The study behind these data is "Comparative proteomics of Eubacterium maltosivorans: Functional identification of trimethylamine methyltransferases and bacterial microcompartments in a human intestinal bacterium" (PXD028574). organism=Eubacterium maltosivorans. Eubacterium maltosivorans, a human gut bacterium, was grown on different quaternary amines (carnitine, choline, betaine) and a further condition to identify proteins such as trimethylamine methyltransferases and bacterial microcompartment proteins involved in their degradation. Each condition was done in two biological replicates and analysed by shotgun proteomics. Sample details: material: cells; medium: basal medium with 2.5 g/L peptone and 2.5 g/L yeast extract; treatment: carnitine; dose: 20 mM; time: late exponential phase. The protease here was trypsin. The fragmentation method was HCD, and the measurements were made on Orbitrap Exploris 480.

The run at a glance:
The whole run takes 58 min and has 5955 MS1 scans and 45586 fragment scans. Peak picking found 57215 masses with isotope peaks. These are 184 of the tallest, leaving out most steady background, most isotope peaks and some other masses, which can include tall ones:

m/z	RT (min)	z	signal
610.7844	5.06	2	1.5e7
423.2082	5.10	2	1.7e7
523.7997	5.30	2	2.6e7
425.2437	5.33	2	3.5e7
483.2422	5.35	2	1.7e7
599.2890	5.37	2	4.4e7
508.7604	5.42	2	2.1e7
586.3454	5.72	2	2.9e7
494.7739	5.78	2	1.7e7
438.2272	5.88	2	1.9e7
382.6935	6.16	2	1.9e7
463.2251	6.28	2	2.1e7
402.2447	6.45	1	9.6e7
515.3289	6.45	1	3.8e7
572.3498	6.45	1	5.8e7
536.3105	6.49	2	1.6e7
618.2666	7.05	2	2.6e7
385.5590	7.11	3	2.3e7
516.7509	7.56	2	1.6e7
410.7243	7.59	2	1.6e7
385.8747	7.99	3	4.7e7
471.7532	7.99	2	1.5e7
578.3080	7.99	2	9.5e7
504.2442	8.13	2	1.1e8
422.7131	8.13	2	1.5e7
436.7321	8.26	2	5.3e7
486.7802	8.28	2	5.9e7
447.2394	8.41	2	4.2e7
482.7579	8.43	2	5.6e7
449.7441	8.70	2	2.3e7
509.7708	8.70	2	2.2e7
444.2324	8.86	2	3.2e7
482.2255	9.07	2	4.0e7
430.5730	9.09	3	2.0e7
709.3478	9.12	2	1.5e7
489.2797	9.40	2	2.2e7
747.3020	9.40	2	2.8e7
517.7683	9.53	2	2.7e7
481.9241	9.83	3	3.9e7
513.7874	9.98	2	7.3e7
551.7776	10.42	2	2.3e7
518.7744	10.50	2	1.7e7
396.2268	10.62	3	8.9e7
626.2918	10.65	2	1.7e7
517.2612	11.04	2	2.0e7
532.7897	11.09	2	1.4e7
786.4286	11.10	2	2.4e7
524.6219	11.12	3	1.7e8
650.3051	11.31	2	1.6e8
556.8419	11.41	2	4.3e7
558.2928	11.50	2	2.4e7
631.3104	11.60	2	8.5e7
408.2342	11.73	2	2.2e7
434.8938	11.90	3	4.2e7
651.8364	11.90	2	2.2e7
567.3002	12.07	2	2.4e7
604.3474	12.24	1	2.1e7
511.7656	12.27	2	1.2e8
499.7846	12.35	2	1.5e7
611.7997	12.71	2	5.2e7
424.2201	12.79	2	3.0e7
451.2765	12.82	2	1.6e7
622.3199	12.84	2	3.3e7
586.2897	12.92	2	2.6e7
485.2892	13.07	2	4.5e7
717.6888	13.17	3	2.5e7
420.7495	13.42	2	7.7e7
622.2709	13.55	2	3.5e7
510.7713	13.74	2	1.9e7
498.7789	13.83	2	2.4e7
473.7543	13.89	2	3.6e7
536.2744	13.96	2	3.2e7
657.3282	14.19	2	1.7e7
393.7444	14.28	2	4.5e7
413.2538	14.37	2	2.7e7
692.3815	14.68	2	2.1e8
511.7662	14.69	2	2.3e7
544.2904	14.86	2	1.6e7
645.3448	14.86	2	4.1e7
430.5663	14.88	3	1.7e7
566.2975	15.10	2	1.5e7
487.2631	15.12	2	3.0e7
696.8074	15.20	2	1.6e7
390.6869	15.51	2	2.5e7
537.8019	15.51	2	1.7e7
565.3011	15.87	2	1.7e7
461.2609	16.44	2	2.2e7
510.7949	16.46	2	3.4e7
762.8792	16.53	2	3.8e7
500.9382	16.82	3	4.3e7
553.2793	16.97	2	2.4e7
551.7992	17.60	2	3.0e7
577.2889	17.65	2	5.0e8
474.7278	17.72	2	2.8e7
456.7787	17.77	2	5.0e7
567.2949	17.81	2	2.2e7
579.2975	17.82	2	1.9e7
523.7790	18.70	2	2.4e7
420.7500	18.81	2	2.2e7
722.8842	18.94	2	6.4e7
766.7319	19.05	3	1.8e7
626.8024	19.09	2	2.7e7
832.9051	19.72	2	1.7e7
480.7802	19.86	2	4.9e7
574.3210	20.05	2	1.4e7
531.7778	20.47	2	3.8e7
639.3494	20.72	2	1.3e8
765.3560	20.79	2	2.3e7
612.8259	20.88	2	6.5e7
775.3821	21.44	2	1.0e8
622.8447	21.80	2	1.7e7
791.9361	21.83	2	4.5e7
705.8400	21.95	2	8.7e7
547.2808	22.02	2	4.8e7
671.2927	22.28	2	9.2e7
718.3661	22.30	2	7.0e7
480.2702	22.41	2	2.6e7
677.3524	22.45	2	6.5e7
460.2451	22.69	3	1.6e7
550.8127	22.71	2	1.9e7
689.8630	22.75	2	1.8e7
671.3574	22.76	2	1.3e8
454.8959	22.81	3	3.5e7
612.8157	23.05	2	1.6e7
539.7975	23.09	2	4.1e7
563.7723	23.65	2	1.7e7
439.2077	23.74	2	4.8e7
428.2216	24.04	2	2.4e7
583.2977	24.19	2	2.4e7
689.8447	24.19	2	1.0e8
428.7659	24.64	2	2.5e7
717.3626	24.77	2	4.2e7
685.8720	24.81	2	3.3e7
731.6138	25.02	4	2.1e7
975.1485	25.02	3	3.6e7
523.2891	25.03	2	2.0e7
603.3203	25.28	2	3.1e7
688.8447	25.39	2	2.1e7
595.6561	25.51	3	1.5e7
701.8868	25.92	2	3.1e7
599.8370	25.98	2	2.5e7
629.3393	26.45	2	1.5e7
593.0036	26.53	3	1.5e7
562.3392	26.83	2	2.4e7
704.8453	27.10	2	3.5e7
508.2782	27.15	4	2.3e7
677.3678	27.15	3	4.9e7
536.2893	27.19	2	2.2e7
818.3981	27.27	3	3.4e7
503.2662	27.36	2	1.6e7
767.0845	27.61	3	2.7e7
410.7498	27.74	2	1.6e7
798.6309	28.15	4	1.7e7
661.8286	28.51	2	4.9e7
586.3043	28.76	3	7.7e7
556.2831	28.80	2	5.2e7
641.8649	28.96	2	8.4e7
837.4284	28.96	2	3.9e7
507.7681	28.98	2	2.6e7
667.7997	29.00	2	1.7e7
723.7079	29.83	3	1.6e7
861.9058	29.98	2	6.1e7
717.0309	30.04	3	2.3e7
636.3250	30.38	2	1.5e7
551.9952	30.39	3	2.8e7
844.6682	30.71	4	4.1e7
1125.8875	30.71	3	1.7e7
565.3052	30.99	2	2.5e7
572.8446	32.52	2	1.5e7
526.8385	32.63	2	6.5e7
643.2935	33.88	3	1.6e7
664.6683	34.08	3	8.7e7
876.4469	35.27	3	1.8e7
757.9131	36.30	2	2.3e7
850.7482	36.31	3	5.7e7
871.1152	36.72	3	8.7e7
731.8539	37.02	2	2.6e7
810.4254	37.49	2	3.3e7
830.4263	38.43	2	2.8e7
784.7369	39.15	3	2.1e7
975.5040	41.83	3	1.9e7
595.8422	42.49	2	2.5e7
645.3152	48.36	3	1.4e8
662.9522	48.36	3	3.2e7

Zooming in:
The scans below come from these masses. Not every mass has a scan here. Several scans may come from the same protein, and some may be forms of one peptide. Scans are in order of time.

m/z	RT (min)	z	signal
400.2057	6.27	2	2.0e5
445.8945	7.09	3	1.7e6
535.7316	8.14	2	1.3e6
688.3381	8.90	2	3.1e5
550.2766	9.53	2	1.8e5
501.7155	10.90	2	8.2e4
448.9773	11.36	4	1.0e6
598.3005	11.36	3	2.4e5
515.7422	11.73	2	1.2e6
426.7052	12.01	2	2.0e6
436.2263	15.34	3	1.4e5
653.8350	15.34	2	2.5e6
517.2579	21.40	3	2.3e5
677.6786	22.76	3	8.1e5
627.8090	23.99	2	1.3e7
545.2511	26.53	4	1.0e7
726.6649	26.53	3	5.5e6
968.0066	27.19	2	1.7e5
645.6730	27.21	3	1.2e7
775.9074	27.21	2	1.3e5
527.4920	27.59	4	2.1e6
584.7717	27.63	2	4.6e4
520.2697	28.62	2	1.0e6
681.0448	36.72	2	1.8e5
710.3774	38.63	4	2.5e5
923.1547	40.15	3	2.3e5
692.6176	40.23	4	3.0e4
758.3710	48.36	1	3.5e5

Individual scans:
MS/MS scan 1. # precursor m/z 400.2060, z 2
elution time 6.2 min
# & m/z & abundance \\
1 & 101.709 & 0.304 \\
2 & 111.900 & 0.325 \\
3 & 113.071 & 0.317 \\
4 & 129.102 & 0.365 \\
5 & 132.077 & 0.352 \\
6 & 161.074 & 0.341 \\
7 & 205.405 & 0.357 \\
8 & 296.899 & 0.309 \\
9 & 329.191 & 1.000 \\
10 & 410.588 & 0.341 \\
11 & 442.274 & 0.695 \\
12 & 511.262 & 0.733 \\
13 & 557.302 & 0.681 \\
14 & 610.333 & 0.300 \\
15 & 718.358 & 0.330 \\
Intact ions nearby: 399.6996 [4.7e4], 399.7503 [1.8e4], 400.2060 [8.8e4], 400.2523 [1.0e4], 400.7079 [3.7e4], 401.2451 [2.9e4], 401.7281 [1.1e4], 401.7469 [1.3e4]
Peak annotations: 329.191 y3 | 442.274 y4 | 557.302 y5
Shortlist:
1. NQDLPGR (85%)
2. other (15%)
Source protein: Precorrin-6y C5,15-methyltransferase (Decarboxylating) subunit CbiE (cbiE, A0A4P9CDD9)

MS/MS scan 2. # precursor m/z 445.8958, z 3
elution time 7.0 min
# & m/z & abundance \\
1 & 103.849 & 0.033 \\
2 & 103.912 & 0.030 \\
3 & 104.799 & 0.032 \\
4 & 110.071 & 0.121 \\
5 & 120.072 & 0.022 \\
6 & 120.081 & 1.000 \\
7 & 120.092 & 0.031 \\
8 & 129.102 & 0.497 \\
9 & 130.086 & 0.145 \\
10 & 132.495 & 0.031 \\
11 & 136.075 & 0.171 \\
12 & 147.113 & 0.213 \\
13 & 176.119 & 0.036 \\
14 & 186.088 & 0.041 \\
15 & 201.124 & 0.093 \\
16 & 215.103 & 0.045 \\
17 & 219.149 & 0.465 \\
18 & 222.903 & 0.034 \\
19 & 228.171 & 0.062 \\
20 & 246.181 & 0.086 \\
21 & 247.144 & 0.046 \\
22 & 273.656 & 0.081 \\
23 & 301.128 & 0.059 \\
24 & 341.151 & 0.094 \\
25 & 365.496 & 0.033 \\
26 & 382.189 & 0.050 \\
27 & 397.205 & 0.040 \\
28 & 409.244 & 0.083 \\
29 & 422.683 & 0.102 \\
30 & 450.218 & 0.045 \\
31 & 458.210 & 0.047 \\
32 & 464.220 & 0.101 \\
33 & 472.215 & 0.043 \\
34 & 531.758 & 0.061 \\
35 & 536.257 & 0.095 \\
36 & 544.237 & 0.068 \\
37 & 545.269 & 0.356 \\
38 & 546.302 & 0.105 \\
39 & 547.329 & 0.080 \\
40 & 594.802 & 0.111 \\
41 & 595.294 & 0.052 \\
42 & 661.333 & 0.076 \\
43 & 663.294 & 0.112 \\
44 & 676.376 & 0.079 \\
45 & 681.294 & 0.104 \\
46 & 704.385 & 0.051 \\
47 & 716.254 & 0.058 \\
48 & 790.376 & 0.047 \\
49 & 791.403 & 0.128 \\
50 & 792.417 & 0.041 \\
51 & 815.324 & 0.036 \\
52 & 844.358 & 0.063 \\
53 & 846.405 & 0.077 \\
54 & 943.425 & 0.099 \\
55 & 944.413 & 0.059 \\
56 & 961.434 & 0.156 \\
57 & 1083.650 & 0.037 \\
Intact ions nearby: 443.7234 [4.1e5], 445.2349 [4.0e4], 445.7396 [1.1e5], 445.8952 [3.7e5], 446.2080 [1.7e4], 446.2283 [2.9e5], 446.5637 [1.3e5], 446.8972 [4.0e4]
Peak annotations: 120.081 Imm-F | 129.102 y1-H2O | 219.149 a2 | 545.269 y9++ | 147.113 y1 | 136.075 Imm-Y | 961.434 y8 | 130.086 y1-NH3 | 110.071 Imm-H | 594.802 y10++ | 546.302 y4 | 464.220 b8++ | 943.425 y8-H2O | 246.181 y2 | 409.244 y3 | 273.656 y4++ | 846.405 y7 | 661.333 y5 | 228.171 y2-H2O | 944.413 y8-NH3 | 301.128 internal HY | 790.376 b7 | 247.144 b2 | 472.215 y8-H2O++ | 186.088 internal NA
Shortlist:
1. FVKDNADHYVK (99%)
Source protein: Pyruvate:ferredoxin oxidoreductase (nifJ, A0A4P9C5U9)

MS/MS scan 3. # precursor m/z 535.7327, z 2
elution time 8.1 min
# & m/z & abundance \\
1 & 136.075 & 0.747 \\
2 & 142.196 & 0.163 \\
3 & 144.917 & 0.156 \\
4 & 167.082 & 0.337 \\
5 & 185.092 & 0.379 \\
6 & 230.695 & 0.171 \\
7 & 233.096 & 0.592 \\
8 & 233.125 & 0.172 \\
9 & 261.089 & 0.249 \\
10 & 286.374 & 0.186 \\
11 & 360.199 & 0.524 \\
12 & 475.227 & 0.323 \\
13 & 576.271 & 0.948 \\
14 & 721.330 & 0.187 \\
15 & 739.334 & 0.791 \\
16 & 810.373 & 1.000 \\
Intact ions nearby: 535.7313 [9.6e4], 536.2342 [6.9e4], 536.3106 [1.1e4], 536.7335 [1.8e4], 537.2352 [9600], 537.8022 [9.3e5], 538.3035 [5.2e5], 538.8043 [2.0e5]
Peak annotations: 810.373 y7 | 576.271 y5 | 739.334 y6 | 136.075 Imm-Y | 233.096 a2 | 360.199 y3 | 475.227 y4 | 261.089 b2 | 721.330 y6-H2O
Shortlist:
1. EMAYTDQGR (99%)
Source protein: Translation initiation factor IF-3 (infC, A0A4P9C753)

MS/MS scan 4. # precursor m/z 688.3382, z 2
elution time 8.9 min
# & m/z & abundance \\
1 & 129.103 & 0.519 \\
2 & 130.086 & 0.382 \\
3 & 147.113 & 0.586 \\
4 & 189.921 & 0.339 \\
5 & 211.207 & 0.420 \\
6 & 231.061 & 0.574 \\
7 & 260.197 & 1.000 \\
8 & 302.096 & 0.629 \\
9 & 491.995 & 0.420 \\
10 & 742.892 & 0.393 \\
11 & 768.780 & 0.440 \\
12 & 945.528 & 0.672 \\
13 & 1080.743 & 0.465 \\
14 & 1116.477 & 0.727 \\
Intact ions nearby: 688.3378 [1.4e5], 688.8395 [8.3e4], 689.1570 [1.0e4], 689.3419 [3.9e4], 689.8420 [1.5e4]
Peak annotations: 260.197 y2 | 1116.477 b12 | 945.528 y10 | 302.096 b3 | 147.113 y1 | 231.061 b2 | 129.103 y1-H2O | 130.086 y1-NH3
Shortlist:
1. DDAEGSKAAAAELK (90%)
Source protein: Pyruvate:ferredoxin oxidoreductase (nifJ, A0A4P9C5U9)

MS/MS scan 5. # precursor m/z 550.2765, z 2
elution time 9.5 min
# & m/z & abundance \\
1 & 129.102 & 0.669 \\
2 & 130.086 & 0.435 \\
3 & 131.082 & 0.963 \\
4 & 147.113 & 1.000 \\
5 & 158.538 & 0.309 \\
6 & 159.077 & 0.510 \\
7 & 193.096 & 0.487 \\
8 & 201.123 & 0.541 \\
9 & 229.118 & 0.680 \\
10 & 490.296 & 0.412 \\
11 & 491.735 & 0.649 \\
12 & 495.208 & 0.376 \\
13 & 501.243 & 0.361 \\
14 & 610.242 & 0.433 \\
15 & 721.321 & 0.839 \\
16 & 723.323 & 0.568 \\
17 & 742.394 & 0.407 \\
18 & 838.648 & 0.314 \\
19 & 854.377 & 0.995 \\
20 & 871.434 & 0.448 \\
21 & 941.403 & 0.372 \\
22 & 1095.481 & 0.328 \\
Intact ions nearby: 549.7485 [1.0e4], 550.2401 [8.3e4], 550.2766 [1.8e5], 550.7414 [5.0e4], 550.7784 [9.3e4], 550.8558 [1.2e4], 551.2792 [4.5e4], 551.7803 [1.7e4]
Peak annotations: 147.113 y1 | 854.377 b7 | 229.118 b2 | 129.102 y1-H2O | 491.735 y8-H2O++ | 723.323 b6 | 201.123 a2 | 871.434 y7 | 130.086 y1-NH3 | 610.242 b5 | 742.394 y6
Shortlist:
1. VEEHDIMVK (99%)
Source protein: Translation initiation factor IF-3 (infC, A0A4P9C753)

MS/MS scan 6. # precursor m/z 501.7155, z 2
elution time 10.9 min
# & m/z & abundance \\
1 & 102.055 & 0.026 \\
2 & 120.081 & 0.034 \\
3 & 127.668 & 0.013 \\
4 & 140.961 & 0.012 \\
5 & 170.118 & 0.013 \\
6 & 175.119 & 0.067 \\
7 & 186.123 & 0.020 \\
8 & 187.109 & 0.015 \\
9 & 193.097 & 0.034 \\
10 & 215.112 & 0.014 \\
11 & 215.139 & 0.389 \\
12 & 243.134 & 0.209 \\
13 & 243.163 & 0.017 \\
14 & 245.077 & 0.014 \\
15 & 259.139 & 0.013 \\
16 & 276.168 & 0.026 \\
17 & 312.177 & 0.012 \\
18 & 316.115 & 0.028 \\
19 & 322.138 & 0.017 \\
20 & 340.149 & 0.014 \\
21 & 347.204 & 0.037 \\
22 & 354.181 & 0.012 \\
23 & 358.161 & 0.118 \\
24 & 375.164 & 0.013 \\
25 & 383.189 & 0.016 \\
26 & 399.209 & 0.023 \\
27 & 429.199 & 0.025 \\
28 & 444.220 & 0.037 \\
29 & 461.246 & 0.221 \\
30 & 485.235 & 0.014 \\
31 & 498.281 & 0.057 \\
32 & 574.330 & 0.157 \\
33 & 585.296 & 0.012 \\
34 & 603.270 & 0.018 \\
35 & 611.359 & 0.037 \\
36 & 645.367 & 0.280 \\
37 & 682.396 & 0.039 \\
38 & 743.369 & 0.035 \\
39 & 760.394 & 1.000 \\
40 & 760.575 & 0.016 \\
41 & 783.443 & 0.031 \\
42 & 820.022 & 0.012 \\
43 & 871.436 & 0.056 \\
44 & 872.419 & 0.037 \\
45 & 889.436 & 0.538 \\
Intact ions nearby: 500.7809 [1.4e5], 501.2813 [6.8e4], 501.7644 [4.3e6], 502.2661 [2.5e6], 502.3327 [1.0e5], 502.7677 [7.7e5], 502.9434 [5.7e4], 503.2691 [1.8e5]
Peak annotations: 120.081 Imm-F | 102.055 a1 | 245.077 b2
Shortlist:
1. EDCVFDFK (60%)
2. other (40%)
Source protein: Probable multidrug resistance protein NorM (CPZ25_012085, A0A4P9C993), if the peptide is right
Likely also present: IEDALNATR, 2+, precursor 501.76. Ions: 175.119 y1 | 243.134 b2 | 276.168 y2 | 347.204 y3 | 358.161 b3 | 429.199 b4 | 461.246 y4 | 574.330 y5 | 645.367 y6 | 760.394 y7 | 889.436 y8

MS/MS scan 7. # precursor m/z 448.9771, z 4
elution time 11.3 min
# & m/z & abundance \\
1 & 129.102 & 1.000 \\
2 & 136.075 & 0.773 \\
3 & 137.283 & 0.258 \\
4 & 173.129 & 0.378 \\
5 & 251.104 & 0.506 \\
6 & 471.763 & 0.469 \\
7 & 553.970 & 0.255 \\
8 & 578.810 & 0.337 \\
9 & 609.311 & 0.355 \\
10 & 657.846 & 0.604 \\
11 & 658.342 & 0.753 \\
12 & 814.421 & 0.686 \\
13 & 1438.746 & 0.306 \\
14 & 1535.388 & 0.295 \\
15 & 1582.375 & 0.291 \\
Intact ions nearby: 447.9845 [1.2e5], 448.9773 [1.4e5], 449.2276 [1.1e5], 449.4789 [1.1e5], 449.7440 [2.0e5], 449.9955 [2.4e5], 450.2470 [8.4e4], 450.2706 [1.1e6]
Peak annotations: 136.075 Imm-Y | 814.421 y7 | 657.846 y12++ | 471.763 y8++ | 173.129 a2 | 578.810 y10++
Shortlist:
1. VTDYGTVDKPPKMEGR (90%)
Source protein: Translation initiation factor IF-3 (infC, A0A4P9C753)

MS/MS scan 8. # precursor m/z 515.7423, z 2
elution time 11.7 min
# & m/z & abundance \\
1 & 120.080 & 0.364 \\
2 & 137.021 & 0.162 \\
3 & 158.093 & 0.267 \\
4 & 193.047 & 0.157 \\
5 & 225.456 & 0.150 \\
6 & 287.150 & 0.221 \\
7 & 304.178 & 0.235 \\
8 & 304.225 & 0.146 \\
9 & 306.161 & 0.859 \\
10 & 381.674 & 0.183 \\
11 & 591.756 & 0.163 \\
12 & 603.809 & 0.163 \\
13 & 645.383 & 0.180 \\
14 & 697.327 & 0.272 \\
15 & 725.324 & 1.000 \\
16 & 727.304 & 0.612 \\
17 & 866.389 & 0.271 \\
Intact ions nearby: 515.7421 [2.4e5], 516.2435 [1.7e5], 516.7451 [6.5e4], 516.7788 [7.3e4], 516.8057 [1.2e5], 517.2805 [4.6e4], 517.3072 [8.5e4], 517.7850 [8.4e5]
Peak annotations: 725.324 b5 | 306.161 y2 | 727.304 y5 | 120.080 Imm-F | 697.327 a5 | 866.389 y6-NH3 | 158.093 y1-NH3 | 304.178 b2 | 287.150 b2-NH3
Shortlist:
1. FRYEEMR (70%)
2. other (30%)
Source protein: Translation initiation factor IF-3 (infC, A0A4P9C753), if the peptide is right

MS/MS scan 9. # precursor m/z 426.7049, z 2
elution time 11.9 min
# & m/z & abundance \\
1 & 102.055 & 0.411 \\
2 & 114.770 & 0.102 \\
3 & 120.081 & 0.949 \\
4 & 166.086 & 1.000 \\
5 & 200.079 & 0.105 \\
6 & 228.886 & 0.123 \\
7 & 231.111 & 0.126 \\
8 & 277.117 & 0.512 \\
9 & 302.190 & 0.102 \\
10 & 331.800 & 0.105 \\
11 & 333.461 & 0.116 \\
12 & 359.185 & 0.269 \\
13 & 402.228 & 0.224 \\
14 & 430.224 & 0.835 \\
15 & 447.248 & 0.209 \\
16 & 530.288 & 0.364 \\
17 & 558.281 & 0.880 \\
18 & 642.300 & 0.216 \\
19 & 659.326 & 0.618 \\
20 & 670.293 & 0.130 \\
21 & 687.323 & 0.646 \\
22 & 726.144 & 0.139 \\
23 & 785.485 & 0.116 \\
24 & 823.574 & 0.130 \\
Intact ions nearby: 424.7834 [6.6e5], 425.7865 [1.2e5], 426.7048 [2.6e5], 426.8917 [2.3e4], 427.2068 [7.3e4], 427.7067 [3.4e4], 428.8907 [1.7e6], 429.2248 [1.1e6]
Peak annotations: 166.086 y1 | 120.081 Imm-F | 558.281 b5 | 430.224 b4 | 687.323 b6 | 659.326 a6 | 277.117 y2-H2O | 102.055 Imm-E | 530.288 a5 | 359.185 b3 | 402.228 a4 | 670.293 b6-NH3
Shortlist:
1. RMAAQEF (95%)
Source protein: Pyruvate:ferredoxin oxidoreductase (nifJ, A0A4P9C5U9)

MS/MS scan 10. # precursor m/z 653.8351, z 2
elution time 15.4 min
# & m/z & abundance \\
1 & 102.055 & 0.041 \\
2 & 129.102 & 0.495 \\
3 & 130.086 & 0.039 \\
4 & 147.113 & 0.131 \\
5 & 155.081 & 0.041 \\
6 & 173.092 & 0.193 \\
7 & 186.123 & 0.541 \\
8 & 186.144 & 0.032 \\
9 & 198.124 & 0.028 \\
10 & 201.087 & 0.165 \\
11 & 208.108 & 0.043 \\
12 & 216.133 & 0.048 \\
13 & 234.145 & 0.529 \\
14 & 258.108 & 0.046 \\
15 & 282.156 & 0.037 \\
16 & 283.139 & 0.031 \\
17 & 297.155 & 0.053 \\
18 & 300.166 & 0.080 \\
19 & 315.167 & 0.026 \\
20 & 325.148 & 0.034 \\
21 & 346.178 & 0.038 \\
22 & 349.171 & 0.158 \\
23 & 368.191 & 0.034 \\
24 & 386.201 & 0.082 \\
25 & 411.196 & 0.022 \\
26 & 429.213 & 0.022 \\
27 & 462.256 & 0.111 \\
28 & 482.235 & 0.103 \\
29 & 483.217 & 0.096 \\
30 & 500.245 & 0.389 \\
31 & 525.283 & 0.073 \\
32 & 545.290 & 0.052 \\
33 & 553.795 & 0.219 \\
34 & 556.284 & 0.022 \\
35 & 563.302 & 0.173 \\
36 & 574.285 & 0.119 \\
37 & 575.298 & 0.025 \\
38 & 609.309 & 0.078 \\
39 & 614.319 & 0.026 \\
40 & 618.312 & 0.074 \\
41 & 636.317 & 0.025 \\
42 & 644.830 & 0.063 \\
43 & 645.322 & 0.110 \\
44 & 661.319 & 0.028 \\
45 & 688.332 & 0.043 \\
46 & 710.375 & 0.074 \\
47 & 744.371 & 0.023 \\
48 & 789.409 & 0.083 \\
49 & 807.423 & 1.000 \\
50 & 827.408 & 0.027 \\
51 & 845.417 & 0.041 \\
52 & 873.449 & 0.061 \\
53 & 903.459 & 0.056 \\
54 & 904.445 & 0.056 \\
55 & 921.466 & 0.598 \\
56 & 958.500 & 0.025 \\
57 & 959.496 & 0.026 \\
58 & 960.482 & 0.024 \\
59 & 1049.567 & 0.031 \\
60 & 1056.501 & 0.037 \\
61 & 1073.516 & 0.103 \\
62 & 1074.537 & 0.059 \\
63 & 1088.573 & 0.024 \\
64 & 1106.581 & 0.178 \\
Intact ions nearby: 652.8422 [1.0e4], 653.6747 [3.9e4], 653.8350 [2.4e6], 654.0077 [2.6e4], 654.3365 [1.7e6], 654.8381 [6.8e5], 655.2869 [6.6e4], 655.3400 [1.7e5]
Peak annotations: 807.423 y7 | 921.466 y8 | 186.123 internal GK | 234.145 y2 | 129.102 y1-H2O | 500.245 b5 | 553.795 y10++ | 173.092 a2 | 1106.581 y10 | 563.302 y5 | 201.087 b2 | 349.171 y3 | 147.113 y1 | 574.285 internal PFTLD | 462.256 y4 | 645.322 p-NH3++ | 482.235 b5-H2O | 1073.516 b10 | 483.217 b5-NH3 | 789.409 y7-H2O | 386.201 b4 | 300.166 internal GKN | 609.309 y11-H2O++ | 618.312 y11++ | 710.375 y6 | 525.283 y9++ | 644.830 p-H2O++ | 904.445 y8-NH3 | 903.459 y8-H2O | 297.155 internal EGK-H2O | 545.290 y5-H2O | 216.133 y2-H2O | 258.108 b3 | 102.055 Imm-E | 845.417 b8 | 130.086 y1-NH3 | 346.178 internal PFT | 1056.501 b10-NH3 | 368.191 b4-H2O | 1049.567 y9 | 661.319 internal PFTLDS | 827.408 b8-H2O | 959.496 b9 M+1 | 315.167 internal EGK | 958.500 b9 | 1088.573 y10-H2O | 744.371 b7
Shortlist:
1. AEGKNPFTLDSK (99%)
Source protein: Pyruvate:ferredoxin oxidoreductase (nifJ, A0A4P9C5U9)

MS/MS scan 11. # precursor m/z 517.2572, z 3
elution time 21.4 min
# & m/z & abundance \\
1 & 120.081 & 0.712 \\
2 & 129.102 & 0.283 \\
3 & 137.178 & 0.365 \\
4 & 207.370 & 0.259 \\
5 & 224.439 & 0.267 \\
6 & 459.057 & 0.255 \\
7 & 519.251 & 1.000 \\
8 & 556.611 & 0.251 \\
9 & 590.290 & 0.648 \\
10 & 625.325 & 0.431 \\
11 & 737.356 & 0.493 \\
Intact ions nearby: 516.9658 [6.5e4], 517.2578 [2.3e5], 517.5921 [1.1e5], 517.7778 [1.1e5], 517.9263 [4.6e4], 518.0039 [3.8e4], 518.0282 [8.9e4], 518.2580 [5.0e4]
Peak annotations: 519.251 y5 | 120.081 Imm-F | 590.290 y6 | 737.356 y7
Shortlist:
1. STPTGAVAQFAASGER (60%)
2. other (40%)
Source protein: Pyruvate:ferredoxin oxidoreductase (nifJ, A0A4P9C5U9), if the peptide is right

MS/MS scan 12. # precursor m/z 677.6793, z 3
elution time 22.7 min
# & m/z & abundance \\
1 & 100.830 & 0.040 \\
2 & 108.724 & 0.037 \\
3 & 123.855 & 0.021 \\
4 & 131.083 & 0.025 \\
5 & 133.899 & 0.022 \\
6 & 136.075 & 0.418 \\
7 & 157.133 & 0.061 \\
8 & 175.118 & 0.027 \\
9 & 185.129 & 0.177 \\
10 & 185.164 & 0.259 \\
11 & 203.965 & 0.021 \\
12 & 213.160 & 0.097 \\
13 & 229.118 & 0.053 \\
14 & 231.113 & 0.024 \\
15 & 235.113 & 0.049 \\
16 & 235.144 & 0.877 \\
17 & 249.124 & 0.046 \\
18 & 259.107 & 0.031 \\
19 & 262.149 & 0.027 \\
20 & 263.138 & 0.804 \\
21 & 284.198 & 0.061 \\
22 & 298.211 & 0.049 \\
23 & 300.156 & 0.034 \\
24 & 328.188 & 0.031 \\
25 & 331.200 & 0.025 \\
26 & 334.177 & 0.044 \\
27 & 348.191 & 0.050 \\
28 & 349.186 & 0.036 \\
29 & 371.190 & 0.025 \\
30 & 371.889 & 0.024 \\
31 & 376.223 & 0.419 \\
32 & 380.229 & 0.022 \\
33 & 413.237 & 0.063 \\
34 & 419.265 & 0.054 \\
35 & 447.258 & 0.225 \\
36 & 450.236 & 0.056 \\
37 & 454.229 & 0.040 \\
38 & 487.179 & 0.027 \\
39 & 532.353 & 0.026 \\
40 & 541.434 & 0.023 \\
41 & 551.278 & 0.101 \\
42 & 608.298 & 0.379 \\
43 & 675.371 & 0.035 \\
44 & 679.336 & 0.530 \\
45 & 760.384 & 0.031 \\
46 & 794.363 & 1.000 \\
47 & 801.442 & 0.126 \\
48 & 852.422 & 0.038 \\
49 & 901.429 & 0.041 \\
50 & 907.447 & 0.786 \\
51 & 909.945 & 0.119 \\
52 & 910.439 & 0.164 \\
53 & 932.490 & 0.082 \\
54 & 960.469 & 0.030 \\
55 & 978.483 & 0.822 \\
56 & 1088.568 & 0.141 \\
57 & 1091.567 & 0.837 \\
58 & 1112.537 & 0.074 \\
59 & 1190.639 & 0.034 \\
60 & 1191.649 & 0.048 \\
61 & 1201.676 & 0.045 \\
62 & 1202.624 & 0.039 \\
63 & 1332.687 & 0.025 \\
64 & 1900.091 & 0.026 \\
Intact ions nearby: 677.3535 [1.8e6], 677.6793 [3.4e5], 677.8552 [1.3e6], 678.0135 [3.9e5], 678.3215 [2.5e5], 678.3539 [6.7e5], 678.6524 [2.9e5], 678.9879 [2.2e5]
Peak annotations: 185.164 a2 | 910.439 y17++ M+1 | 1088.568 y10 | 801.442 y7 | 909.945 y17++ | 213.160 b2 | 932.490 y8 | 1201.676 y11 | 901.429 y17-NH3++ | 852.422 y16++ | 328.188 b3 | 1332.687 y12
Shortlist:
1. VIDANGEMLGVMPTKEAQK (90%)
Source protein: Translation initiation factor IF-3 (infC, A0A4P9C753)
Likely also present: YVLALDAGTTSSR, 2+, precursor 677.35. Ions: 175.118 y1 | 262.149 y2 | 263.138 b2 | 349.186 y3 | 376.223 b3 | 447.258 b4 | 551.278 y5 | 608.298 y6 | 675.371 b6 | 679.336 y7 | 794.363 y8 | 907.447 y9 | 978.483 y10 | 1091.567 y11 | 1190.639 y12

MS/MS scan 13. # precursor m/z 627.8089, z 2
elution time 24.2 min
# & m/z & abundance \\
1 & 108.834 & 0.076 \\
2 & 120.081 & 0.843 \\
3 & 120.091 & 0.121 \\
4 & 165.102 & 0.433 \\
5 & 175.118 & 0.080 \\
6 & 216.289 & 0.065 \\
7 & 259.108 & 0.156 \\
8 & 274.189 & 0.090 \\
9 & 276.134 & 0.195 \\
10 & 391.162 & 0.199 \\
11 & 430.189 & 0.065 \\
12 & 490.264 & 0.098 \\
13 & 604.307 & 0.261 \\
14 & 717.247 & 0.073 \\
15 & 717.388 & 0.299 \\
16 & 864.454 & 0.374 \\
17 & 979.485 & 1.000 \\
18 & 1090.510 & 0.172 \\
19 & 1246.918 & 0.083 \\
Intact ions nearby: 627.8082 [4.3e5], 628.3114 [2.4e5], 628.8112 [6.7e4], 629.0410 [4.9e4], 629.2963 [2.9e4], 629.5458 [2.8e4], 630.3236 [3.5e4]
Peak annotations: 979.485 y8 | 120.081 Imm-F | 864.454 y7 | 717.388 y6 | 604.307 y5 | 391.162 b3 | 276.134 b2 | 1090.510 y9-NH3 | 259.108 b2-NH3 | 490.264 y4 | 274.189 y2 | 175.118 y1
Shortlist:
1. FQDFINSEVR (99%)
Source protein: Pyruvate:ferredoxin oxidoreductase (nifJ, A0A4P9C5U9)

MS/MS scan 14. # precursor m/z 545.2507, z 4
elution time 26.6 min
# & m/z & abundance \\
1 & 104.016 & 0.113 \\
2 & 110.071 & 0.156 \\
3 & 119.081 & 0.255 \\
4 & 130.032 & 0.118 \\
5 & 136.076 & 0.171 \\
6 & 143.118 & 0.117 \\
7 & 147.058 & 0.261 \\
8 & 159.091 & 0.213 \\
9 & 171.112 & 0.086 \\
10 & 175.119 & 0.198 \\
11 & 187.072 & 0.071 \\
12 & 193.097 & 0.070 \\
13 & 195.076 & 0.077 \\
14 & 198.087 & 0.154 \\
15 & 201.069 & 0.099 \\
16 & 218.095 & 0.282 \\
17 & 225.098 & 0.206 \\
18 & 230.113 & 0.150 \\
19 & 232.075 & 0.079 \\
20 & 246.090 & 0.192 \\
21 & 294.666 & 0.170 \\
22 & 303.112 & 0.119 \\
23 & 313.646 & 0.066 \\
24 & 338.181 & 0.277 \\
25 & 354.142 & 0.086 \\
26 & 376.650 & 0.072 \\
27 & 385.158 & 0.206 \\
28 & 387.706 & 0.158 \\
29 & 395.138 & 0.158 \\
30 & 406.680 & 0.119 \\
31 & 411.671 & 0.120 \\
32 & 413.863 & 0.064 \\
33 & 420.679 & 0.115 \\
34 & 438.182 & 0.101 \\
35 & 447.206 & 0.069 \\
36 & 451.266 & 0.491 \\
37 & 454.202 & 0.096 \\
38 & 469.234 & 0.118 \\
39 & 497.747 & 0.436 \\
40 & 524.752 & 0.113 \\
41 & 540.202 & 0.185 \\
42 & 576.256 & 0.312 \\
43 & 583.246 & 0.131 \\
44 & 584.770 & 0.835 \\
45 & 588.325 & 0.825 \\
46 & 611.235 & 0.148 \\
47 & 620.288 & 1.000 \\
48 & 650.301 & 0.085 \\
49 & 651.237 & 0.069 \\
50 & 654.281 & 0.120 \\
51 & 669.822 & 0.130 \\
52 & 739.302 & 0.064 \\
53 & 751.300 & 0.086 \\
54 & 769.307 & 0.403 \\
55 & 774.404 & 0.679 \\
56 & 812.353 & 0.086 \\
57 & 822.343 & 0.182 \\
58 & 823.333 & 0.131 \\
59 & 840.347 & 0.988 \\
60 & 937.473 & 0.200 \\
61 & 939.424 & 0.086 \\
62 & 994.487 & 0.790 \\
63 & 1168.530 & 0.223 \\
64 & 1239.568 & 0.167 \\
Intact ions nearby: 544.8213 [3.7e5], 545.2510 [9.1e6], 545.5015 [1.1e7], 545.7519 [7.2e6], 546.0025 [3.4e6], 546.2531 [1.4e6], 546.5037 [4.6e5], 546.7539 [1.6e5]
Peak annotations: 620.288 y9++ | 840.347 b8 | 584.770 y8++ | 588.325 y4 | 994.487 y7 | 774.404 y5 | 451.266 y3 | 497.747 y7++ | 769.307 b7 | 576.256 y8-NH3++ | 218.095 internal AC[Propionamide]-CO | 338.181 y2 | 1168.530 y8 | 159.091 Imm-W | 225.098 internal SH | 385.158 b7++ | 937.473 y6 | 175.119 y1 | 246.090 internal AC[Propionamide] | 822.343 b8-H2O | 136.076 Imm-Y | 294.666 y4++ | 1239.568 y9 | 387.706 y5++ | 395.138 internal C[Propionamide]GY | 110.071 Imm-H | 230.113 b2 | 583.246 b5 | 669.822 y10++ | 411.671 b8-H2O++ | 654.281 b6 | 303.112 internal AC[Propionamide]G | 469.234 y6++ | 143.118 internal AV-CO | 420.679 b8++ | 454.202 b4 | 939.424 b9 | 354.142 internal SHE | 751.300 b7-H2O | 812.353 a8 | 171.112 internal AV | 650.301 y16+++ | 232.075 internal C[Propionamide]G | 376.650 b7-NH3++ | 187.072 internal AD | 413.863 y9+++
Shortlist:
1. TQSHEADAVAC[Propionamide]GYWHLYR (90%)
Source protein: Pyruvate:ferredoxin oxidoreductase (nifJ, A0A4P9C5U9)

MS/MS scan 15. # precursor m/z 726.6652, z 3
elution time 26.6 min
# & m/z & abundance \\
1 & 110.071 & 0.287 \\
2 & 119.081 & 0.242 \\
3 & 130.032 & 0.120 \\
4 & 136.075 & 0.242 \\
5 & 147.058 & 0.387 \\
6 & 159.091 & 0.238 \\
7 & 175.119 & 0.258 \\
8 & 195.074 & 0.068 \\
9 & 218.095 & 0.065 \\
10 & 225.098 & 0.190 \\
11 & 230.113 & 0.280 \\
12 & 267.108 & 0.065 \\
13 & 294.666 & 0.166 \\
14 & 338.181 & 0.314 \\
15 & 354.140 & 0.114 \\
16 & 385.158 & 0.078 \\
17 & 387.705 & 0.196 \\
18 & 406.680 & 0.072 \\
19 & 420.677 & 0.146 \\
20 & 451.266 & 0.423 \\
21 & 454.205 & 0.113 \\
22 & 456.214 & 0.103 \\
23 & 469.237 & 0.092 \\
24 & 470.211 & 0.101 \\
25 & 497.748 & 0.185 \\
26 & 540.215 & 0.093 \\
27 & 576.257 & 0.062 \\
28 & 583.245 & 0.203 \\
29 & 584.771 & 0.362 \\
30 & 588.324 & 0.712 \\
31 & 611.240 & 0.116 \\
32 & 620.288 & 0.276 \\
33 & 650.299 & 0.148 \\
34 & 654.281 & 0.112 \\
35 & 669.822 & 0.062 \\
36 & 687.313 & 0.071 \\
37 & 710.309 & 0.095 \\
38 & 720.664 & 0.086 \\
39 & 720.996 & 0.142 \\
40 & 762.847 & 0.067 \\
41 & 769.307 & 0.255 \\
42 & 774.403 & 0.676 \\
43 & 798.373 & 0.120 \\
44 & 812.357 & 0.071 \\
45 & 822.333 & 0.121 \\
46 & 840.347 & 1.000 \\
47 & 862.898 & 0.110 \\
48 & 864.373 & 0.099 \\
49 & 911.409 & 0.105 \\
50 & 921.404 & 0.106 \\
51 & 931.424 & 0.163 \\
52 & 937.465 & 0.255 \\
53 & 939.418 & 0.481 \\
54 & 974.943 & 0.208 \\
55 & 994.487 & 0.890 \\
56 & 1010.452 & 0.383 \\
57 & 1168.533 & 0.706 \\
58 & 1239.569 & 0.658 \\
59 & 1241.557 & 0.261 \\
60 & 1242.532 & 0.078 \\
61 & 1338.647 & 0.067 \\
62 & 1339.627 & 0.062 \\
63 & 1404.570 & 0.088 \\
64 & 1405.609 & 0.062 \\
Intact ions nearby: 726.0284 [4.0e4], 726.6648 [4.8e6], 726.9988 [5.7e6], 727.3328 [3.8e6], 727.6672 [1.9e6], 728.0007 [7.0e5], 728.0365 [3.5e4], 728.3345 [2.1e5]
The same neutral mass as scan 14, at another charge and at about the same time. The peaks in common include that scan's y7, y7++, y8, y8++, y9, y9++, y10++ and y16+++.
Peak annotations: 840.347 b8 | 994.487 y7 | 588.324 y4 | 1168.533 y8 | 774.403 y5 | 1239.569 y9 | 939.418 b9 | 451.266 y3 | 1010.452 b10 | 584.771 y8++ | 338.181 y2 | 110.071 Imm-H | 230.113 b2 | 620.288 y9++ | 175.119 y1 | 937.465 y6 | 769.307 b7 | 136.075 Imm-Y | 159.091 Imm-W | 974.943 y16++ | 583.245 b5 | 387.705 y5++ | 225.098 internal SH | 497.748 y7++ | 294.666 y4++ | 931.424 y15++ | 650.299 y16+++ | 420.677 b8++ | 720.996 p-H2O+++ M+1 | 822.333 b8-H2O | 798.373 y13++ | 354.140 internal SHE | 454.205 b4 | 654.281 b6 | 862.898 y14++ | 921.404 b9-H2O | 470.211 b9++ | 469.237 y6++ | 1404.570 b13 | 720.664 p-H2O+++ | 385.158 b7++ | 812.357 a8 | 1338.647 y10 | 267.108 internal HE | 669.822 y10++ | 576.257 y8-NH3++
Shortlist:
1. TQSHEADAVAC[Propionamide]GYWHLYR (90%)
Source protein: Pyruvate:ferredoxin oxidoreductase (nifJ, A0A4P9C5U9)

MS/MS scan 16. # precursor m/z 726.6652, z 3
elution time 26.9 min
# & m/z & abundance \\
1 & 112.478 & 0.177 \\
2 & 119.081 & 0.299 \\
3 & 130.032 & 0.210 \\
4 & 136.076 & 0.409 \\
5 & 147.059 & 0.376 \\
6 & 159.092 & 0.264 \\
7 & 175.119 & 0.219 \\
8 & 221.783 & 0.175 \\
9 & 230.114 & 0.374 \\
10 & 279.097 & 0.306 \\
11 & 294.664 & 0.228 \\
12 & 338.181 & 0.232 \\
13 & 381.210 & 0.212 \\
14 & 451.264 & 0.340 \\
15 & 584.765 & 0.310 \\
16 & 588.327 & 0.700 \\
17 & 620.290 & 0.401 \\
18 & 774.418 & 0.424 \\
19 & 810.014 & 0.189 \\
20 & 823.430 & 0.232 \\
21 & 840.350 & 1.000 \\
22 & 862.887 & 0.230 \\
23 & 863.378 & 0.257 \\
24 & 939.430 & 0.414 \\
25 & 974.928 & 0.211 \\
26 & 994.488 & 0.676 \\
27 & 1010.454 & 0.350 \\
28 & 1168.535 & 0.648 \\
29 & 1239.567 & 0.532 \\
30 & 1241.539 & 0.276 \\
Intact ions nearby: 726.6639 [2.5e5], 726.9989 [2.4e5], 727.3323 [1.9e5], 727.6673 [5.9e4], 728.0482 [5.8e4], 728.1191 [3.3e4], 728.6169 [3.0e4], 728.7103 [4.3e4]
Same precursor as scan 15 and at about the same time. The peaks in common include that scan's y5, y7, y8, y8++, y9, y9++, y14++ and y16++.
Peak annotations: 840.350 b8 | 588.327 y4 | 994.488 y7 | 1168.535 y8 | 1239.567 y9 | 774.418 y5 | 939.430 b9 | 136.076 Imm-Y | 620.290 y9++ | 230.114 b2 | 1010.454 b10 | 451.264 y3 | 584.765 y8++ | 1241.539 b12 | 159.092 Imm-W | 338.181 y2 | 862.887 y14++ | 294.664 y4++ | 175.119 y1 | 974.928 y16++
Shortlist:
1. TQSHEADAVAC[Propionamide]GYWHLYR (90%)
Source protein: Pyruvate:ferredoxin oxidoreductase (nifJ, A0A4P9C5U9)

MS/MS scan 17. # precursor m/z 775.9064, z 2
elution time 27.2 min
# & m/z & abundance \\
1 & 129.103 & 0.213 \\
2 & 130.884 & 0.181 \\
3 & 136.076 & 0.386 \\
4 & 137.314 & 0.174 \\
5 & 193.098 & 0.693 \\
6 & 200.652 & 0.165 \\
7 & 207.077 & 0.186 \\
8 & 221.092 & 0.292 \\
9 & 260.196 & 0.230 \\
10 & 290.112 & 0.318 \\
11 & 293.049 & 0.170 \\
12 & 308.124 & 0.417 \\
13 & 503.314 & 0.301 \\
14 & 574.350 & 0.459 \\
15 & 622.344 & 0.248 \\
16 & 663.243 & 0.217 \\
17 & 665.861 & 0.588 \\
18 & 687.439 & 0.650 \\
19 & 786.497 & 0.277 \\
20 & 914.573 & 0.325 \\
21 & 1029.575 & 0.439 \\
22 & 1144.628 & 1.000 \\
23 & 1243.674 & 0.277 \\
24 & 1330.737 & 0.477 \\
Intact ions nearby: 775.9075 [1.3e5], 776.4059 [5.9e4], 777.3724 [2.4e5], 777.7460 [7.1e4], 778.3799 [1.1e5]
Peak annotations: 1144.628 y10 | 193.098 a2 | 687.439 y6 | 665.861 y12++ | 1330.737 y12 | 574.350 y5 | 1029.575 y9 | 308.124 b3 | 136.076 Imm-Y | 914.573 y8 | 290.112 b3-H2O | 503.314 y4 | 221.092 b2 | 1243.674 y11 | 786.497 y7 | 622.344 y11++ | 260.196 y2 | 129.103 y1-H2O
Shortlist:
1. GYSVDDQVLADKLK (99%)
Source protein: Pyruvate:ferredoxin oxidoreductase (nifJ, A0A4P9C5U9)

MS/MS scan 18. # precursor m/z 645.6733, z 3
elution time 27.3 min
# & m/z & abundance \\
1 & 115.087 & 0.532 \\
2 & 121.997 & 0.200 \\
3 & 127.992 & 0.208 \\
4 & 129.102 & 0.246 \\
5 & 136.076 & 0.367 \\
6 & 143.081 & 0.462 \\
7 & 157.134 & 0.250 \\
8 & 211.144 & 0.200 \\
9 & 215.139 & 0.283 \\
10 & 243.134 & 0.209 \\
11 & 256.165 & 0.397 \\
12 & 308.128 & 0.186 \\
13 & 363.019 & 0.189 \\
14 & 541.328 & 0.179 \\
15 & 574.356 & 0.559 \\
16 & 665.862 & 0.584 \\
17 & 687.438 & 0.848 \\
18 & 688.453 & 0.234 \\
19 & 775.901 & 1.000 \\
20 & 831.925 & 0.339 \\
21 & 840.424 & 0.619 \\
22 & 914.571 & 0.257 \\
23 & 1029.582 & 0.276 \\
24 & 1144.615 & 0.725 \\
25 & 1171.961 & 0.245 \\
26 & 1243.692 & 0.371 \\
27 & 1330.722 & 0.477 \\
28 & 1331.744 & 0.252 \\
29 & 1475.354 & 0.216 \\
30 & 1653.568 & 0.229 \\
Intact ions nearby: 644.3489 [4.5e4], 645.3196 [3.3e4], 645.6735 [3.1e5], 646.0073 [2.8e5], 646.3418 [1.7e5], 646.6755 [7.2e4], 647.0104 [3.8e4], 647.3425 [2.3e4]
Compared with scan 17, the neutral mass is about 384.20 Da heavier. The two peak together, so the shorter may have broken off the longer in the ion source. Shared peaks include scan 17's y5, y6, y8, y9, y10, y11, y12 and y12++.
Peak annotations: 775.901 y14++ | 687.438 y6 | 1144.615 y10 | 840.424 y15++ | 665.862 y12++ | 574.356 y5 | 115.087 a2 | 1330.722 y12 | 143.081 b2 | 256.165 b3 | 1243.692 y11 | 136.076 Imm-Y | 831.925 y15-NH3++ | 215.139 internal LE-CO | 1029.582 y9 | 914.571 y8 | 129.102 y1-H2O | 243.134 internal LE
Shortlist:
1. AALEGYSVDDQVLADKLK (99%)
Source protein: Pyruvate:ferredoxin oxidoreductase (nifJ, A0A4P9C5U9)

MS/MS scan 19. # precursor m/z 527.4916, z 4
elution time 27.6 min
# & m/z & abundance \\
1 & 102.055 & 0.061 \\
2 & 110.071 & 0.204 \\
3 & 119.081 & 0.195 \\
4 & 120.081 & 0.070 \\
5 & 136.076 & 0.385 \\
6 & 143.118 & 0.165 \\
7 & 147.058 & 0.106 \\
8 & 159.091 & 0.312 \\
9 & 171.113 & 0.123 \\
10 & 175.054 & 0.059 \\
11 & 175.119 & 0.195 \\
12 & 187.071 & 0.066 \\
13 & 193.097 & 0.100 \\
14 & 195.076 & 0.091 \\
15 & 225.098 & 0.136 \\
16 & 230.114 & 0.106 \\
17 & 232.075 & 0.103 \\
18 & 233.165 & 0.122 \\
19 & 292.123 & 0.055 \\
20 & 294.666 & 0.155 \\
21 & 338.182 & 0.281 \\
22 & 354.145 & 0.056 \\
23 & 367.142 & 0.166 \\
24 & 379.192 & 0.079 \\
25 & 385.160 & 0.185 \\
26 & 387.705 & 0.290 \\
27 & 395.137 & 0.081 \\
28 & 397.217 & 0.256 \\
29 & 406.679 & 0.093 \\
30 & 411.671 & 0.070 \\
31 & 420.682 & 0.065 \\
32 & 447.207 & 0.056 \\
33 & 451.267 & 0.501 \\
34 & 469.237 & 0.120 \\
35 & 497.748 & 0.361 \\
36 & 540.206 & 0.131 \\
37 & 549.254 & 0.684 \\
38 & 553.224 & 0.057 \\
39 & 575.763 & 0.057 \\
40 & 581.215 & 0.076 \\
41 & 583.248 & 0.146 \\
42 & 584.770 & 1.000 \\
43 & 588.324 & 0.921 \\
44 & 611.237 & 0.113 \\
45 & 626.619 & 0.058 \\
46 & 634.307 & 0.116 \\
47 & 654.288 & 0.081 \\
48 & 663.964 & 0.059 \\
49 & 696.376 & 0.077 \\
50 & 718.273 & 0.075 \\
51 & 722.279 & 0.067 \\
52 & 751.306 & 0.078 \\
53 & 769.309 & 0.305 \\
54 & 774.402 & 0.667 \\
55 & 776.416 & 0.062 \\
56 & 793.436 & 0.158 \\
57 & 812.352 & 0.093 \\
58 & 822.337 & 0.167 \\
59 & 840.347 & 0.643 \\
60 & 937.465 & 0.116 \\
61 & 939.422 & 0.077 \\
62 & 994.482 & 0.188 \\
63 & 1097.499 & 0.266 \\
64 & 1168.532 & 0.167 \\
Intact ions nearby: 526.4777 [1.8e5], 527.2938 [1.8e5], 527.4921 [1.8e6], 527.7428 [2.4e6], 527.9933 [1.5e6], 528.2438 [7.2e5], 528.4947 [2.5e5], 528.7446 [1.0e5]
Compared with scan 14, the neutral mass is about 71.04 Da lighter. The peaks in common include scan 14's y4, y4++, y5, y5++, y6, y6++, y7 and y7++. Shifted by that mass, divided by the ion's charge: that scan's y8 to 1097.499, y8++ to 549.254, y9 to 1168.532, y9++ to 584.770, y10++ to 634.307.
Peak annotations: 584.770 y9++ | 588.324 y4 | 549.254 y8++ | 774.402 y5 | 840.347 b8 | 451.267 y3 | 136.076 Imm-Y | 497.748 y7++ | 159.091 Imm-W | 769.309 b7 | 387.705 y5++ | 338.182 y2 | 1097.499 y8 | 110.071 Imm-H | 175.119 y1 | 994.482 y7 | 385.160 b7++ | 822.337 b8-H2O | 1168.532 y9 | 143.118 internal AV-CO | 294.666 y4++ | 583.248 b5 | 225.098 internal SH | 171.113 internal AV | 469.237 y6++ | 634.307 y10++ | 937.465 y6 | 230.114 b2 | 147.058 internal AC-CO | 232.075 internal ACG | 812.352 a8 | 395.137 internal ACGY | 654.288 b6 | 379.192 y5-NH3++ | 751.306 b7-H2O | 939.422 b9 | 411.671 b8-H2O++ | 187.071 internal AD | 420.682 b8++ | 102.055 Imm-E | 175.054 internal AC | 626.619 y16+++ | 292.123 b5++
Shortlist:
1. TQSHEADAVACGYWHLYR (99%)
Source protein: Pyruvate:ferredoxin oxidoreductase (nifJ, A0A4P9C5U9)

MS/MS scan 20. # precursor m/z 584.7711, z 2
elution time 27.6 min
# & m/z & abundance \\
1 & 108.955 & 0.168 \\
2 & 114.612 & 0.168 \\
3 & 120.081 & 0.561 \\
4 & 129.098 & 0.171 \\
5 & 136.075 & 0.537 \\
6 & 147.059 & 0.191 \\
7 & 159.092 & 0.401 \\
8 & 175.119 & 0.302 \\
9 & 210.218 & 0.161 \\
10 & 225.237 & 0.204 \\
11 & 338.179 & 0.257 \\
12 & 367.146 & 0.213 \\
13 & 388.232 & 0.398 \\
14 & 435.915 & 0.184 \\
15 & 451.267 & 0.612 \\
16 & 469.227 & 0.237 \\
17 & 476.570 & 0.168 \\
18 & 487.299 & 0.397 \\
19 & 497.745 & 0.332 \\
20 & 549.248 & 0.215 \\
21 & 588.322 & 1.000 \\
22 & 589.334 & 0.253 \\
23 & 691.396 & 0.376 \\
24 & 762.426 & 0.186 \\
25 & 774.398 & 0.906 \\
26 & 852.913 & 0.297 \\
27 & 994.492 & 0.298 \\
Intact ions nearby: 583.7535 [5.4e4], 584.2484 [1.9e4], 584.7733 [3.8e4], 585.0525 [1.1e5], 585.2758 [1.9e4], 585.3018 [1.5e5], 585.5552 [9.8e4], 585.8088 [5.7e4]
Compared with scan 19, the neutral mass is about 938.41 Da lighter. The peaks in common include scan 19's y2, y3, y4, y5, y6++, y7, y7++ and y8++.
Peak annotations: 588.322 y4 | 774.398 y5 | 451.267 y3 | 136.075 Imm-Y | 159.092 Imm-W | 497.745 y7++ | 175.119 y1 | 994.492 y7 | 338.179 y2 | 469.227 y6++ | 549.248 y8++ | 147.059 a2
Shortlist:
1. ACGYWHLYR (99%)
Source protein: Pyruvate:ferredoxin oxidoreductase (nifJ, A0A4P9C5U9)

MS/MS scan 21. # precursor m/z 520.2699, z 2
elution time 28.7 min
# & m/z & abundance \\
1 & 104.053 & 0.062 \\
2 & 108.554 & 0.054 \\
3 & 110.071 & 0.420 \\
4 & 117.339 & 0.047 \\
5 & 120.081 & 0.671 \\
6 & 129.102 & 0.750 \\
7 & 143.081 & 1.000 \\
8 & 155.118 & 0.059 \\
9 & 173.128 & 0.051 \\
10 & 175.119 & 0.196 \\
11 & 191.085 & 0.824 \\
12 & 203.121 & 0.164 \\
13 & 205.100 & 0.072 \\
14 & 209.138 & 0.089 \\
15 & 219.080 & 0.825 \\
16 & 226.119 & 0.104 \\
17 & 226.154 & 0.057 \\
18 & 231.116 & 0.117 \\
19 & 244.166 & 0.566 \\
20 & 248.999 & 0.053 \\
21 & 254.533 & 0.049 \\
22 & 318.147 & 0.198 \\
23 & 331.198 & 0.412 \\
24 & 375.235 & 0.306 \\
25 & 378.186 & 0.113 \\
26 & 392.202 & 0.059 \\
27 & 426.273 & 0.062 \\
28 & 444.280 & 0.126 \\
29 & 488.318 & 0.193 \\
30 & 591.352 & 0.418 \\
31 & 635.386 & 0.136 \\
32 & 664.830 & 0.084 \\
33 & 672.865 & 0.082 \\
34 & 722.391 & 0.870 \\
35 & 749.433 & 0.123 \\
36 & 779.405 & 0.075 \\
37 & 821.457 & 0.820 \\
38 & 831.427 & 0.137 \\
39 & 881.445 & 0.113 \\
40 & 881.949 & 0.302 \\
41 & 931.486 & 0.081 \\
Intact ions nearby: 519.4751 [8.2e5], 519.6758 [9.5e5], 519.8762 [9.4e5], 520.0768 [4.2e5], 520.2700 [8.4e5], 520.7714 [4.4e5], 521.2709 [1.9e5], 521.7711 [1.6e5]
Peak annotations: 722.391 y6 | 219.080 b2 | 191.085 a2 | 821.457 y7 | 129.102 y1-H2O | 120.081 Imm-F | 244.166 y2 | 591.352 y5 | 331.198 y3 | 318.147 b3 | 203.121 internal MV-CO | 444.280 y4 | 231.116 internal MV | 378.186 internal VMF | 104.053 Imm-M | 426.273 y4-H2O | 392.202 internal MFL | 226.154 y2-H2O
Shortlist:
1. SMVMFLSPK (99%)
Source protein: Translation initiation factor IF-3 (infC, A0A4P9C753)
Likely also present: IKEPQHVTMADRPGHFNFISLR, 5+, precursor 519.47. Ions: 175.119 y1 | 375.235 y3 | 488.318 y4 | 635.386 y5 | 749.433 y6

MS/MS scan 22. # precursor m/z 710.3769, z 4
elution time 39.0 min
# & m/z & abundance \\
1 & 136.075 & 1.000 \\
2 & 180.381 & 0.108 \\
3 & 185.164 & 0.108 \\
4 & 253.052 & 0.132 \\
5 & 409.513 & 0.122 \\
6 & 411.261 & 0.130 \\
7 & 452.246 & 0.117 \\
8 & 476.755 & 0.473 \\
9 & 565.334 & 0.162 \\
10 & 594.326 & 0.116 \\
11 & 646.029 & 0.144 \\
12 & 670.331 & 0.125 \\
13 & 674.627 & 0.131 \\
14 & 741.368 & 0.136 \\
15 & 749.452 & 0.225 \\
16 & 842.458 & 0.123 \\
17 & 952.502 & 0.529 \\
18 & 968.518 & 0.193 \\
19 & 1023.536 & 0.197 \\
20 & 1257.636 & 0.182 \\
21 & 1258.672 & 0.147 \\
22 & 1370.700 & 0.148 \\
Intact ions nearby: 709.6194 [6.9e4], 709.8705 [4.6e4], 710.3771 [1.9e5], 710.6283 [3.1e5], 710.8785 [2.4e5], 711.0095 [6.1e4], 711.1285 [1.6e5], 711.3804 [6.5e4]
Peak annotations: 136.075 Imm-Y | 952.502 y8 | 476.755 y8++ | 1023.536 y9 | 1257.636 y11 | 565.334 internal PGPSLI | 1370.700 y12 | 741.368 b7 | 670.331 b6 | 842.458 y15++ | 452.246 b4-H2O | 594.326 y16+++ | 185.164 a2
Shortlist:
1. VLQEAEAYPGPSLIIAYAPC[Propionamide]INHGIK (35%)
2. other (65%)
Source protein: Pyruvate:ferredoxin oxidoreductase (nifJ, A0A4P9C5U9), if the peptide is right

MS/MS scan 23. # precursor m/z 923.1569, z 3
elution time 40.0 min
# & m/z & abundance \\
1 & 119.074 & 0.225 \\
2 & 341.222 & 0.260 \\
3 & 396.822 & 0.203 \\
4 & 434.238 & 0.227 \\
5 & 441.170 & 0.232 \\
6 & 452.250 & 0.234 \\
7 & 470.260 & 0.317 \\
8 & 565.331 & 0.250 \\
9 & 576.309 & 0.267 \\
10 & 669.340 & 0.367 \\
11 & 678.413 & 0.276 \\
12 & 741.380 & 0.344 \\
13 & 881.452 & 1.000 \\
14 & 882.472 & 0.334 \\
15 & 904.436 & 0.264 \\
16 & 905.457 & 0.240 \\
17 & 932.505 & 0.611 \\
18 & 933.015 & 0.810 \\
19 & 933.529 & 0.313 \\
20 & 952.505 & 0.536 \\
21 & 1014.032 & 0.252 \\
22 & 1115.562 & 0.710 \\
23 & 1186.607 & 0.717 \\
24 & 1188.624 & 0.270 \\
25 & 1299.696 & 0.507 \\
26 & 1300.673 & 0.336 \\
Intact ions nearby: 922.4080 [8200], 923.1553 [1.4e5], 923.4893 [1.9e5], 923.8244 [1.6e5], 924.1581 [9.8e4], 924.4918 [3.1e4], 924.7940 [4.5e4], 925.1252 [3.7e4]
Peak annotations: 881.452 y8 | 933.015 y18++ M+1 | 1186.607 y11 | 1115.562 y10 | 932.505 y18++ | 952.505 y9 | 1299.696 y12 | 741.380 b7 | 470.260 b4 | 904.436 b8 | 341.222 b3 | 1014.032 y19++ | 565.331 internal PGPSLI | 452.250 b4-H2O
Shortlist:
1. VLQEAEAYPGPSLIIAYAPCINHGIK (90%)
Source protein: Pyruvate:ferredoxin oxidoreductase (nifJ, A0A4P9C5U9)

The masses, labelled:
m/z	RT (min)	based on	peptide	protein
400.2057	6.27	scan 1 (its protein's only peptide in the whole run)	NQDLPGR	cbiE (rests on one peptide)
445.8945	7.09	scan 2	FVKDNADHYVK	nifJ
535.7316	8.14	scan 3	EMAYTDQGR	infC
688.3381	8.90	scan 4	DDAEGSKAAAAELK	nifJ
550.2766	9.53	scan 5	VEEHDIMVK	infC
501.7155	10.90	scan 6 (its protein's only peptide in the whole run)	EDCVFDFK (uncertain)	Probable multidrug resistance protein NorM (A0A4P9C993), if the peptide is right (rests on one peptide)
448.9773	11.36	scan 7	VTDYGTVDKPPKMEGR	infC
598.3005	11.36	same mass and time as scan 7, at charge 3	VTDYGTVDKPPKMEGR	infC
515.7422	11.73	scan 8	FRYEEMR (uncertain)	infC, if the peptide is right
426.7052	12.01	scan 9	RMAAQEF	nifJ
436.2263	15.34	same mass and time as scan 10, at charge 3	AEGKNPFTLDSK	nifJ
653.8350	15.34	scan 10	AEGKNPFTLDSK	nifJ
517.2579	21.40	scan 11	STPTGAVAQFAASGER (uncertain)	nifJ, if the peptide is right
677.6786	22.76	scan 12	VIDANGEMLGVMPTKEAQK	infC
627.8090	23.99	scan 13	FQDFINSEVR	nifJ
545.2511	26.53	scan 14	TQSHEADAVAC[Propionamide]GYWHLYR	nifJ
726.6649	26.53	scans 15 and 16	TQSHEADAVAC[Propionamide]GYWHLYR	nifJ
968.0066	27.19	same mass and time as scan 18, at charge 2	AALEGYSVDDQVLADKLK	nifJ
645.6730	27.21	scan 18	AALEGYSVDDQVLADKLK	nifJ
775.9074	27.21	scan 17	GYSVDDQVLADKLK	nifJ
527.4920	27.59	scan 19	TQSHEADAVACGYWHLYR	nifJ
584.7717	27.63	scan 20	ACGYWHLYR	nifJ
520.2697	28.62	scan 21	SMVMFLSPK	infC
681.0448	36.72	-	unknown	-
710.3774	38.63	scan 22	VLQEAEAYPGPSLIIAYAPC[Propionamide]INHGIK (only a guess)	nifJ, if the peptide is right
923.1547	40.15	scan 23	VLQEAEAYPGPSLIIAYAPCINHGIK	nifJ
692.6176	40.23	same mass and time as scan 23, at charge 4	VLQEAEAYPGPSLIIAYAPCINHGIK	nifJ
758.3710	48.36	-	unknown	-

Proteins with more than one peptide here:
- Scans 2, 4, 9, 10, 13, 14, 15, 16, 17, 18, 19, 20 and 23: 10 peptides of Pyruvate:ferredoxin oxidoreductase (nifJ, A0A4P9C5U9). These scans cover residues 918-960, 1058-1083, 1089-1106, 1113-1124, 1131-1140 and 1172-1178 of its 1178 residues. Scans 11 and 22 may belong here too.
- Scans 3, 5, 7, 12 and 21: 5 peptides of Translation initiation factor IF-3 (infC, A0A4P9C753). These scans cover residues 38-56, 114-122, 146-154 and 164-188 of its 191 residues. Scan 8 may belong here too.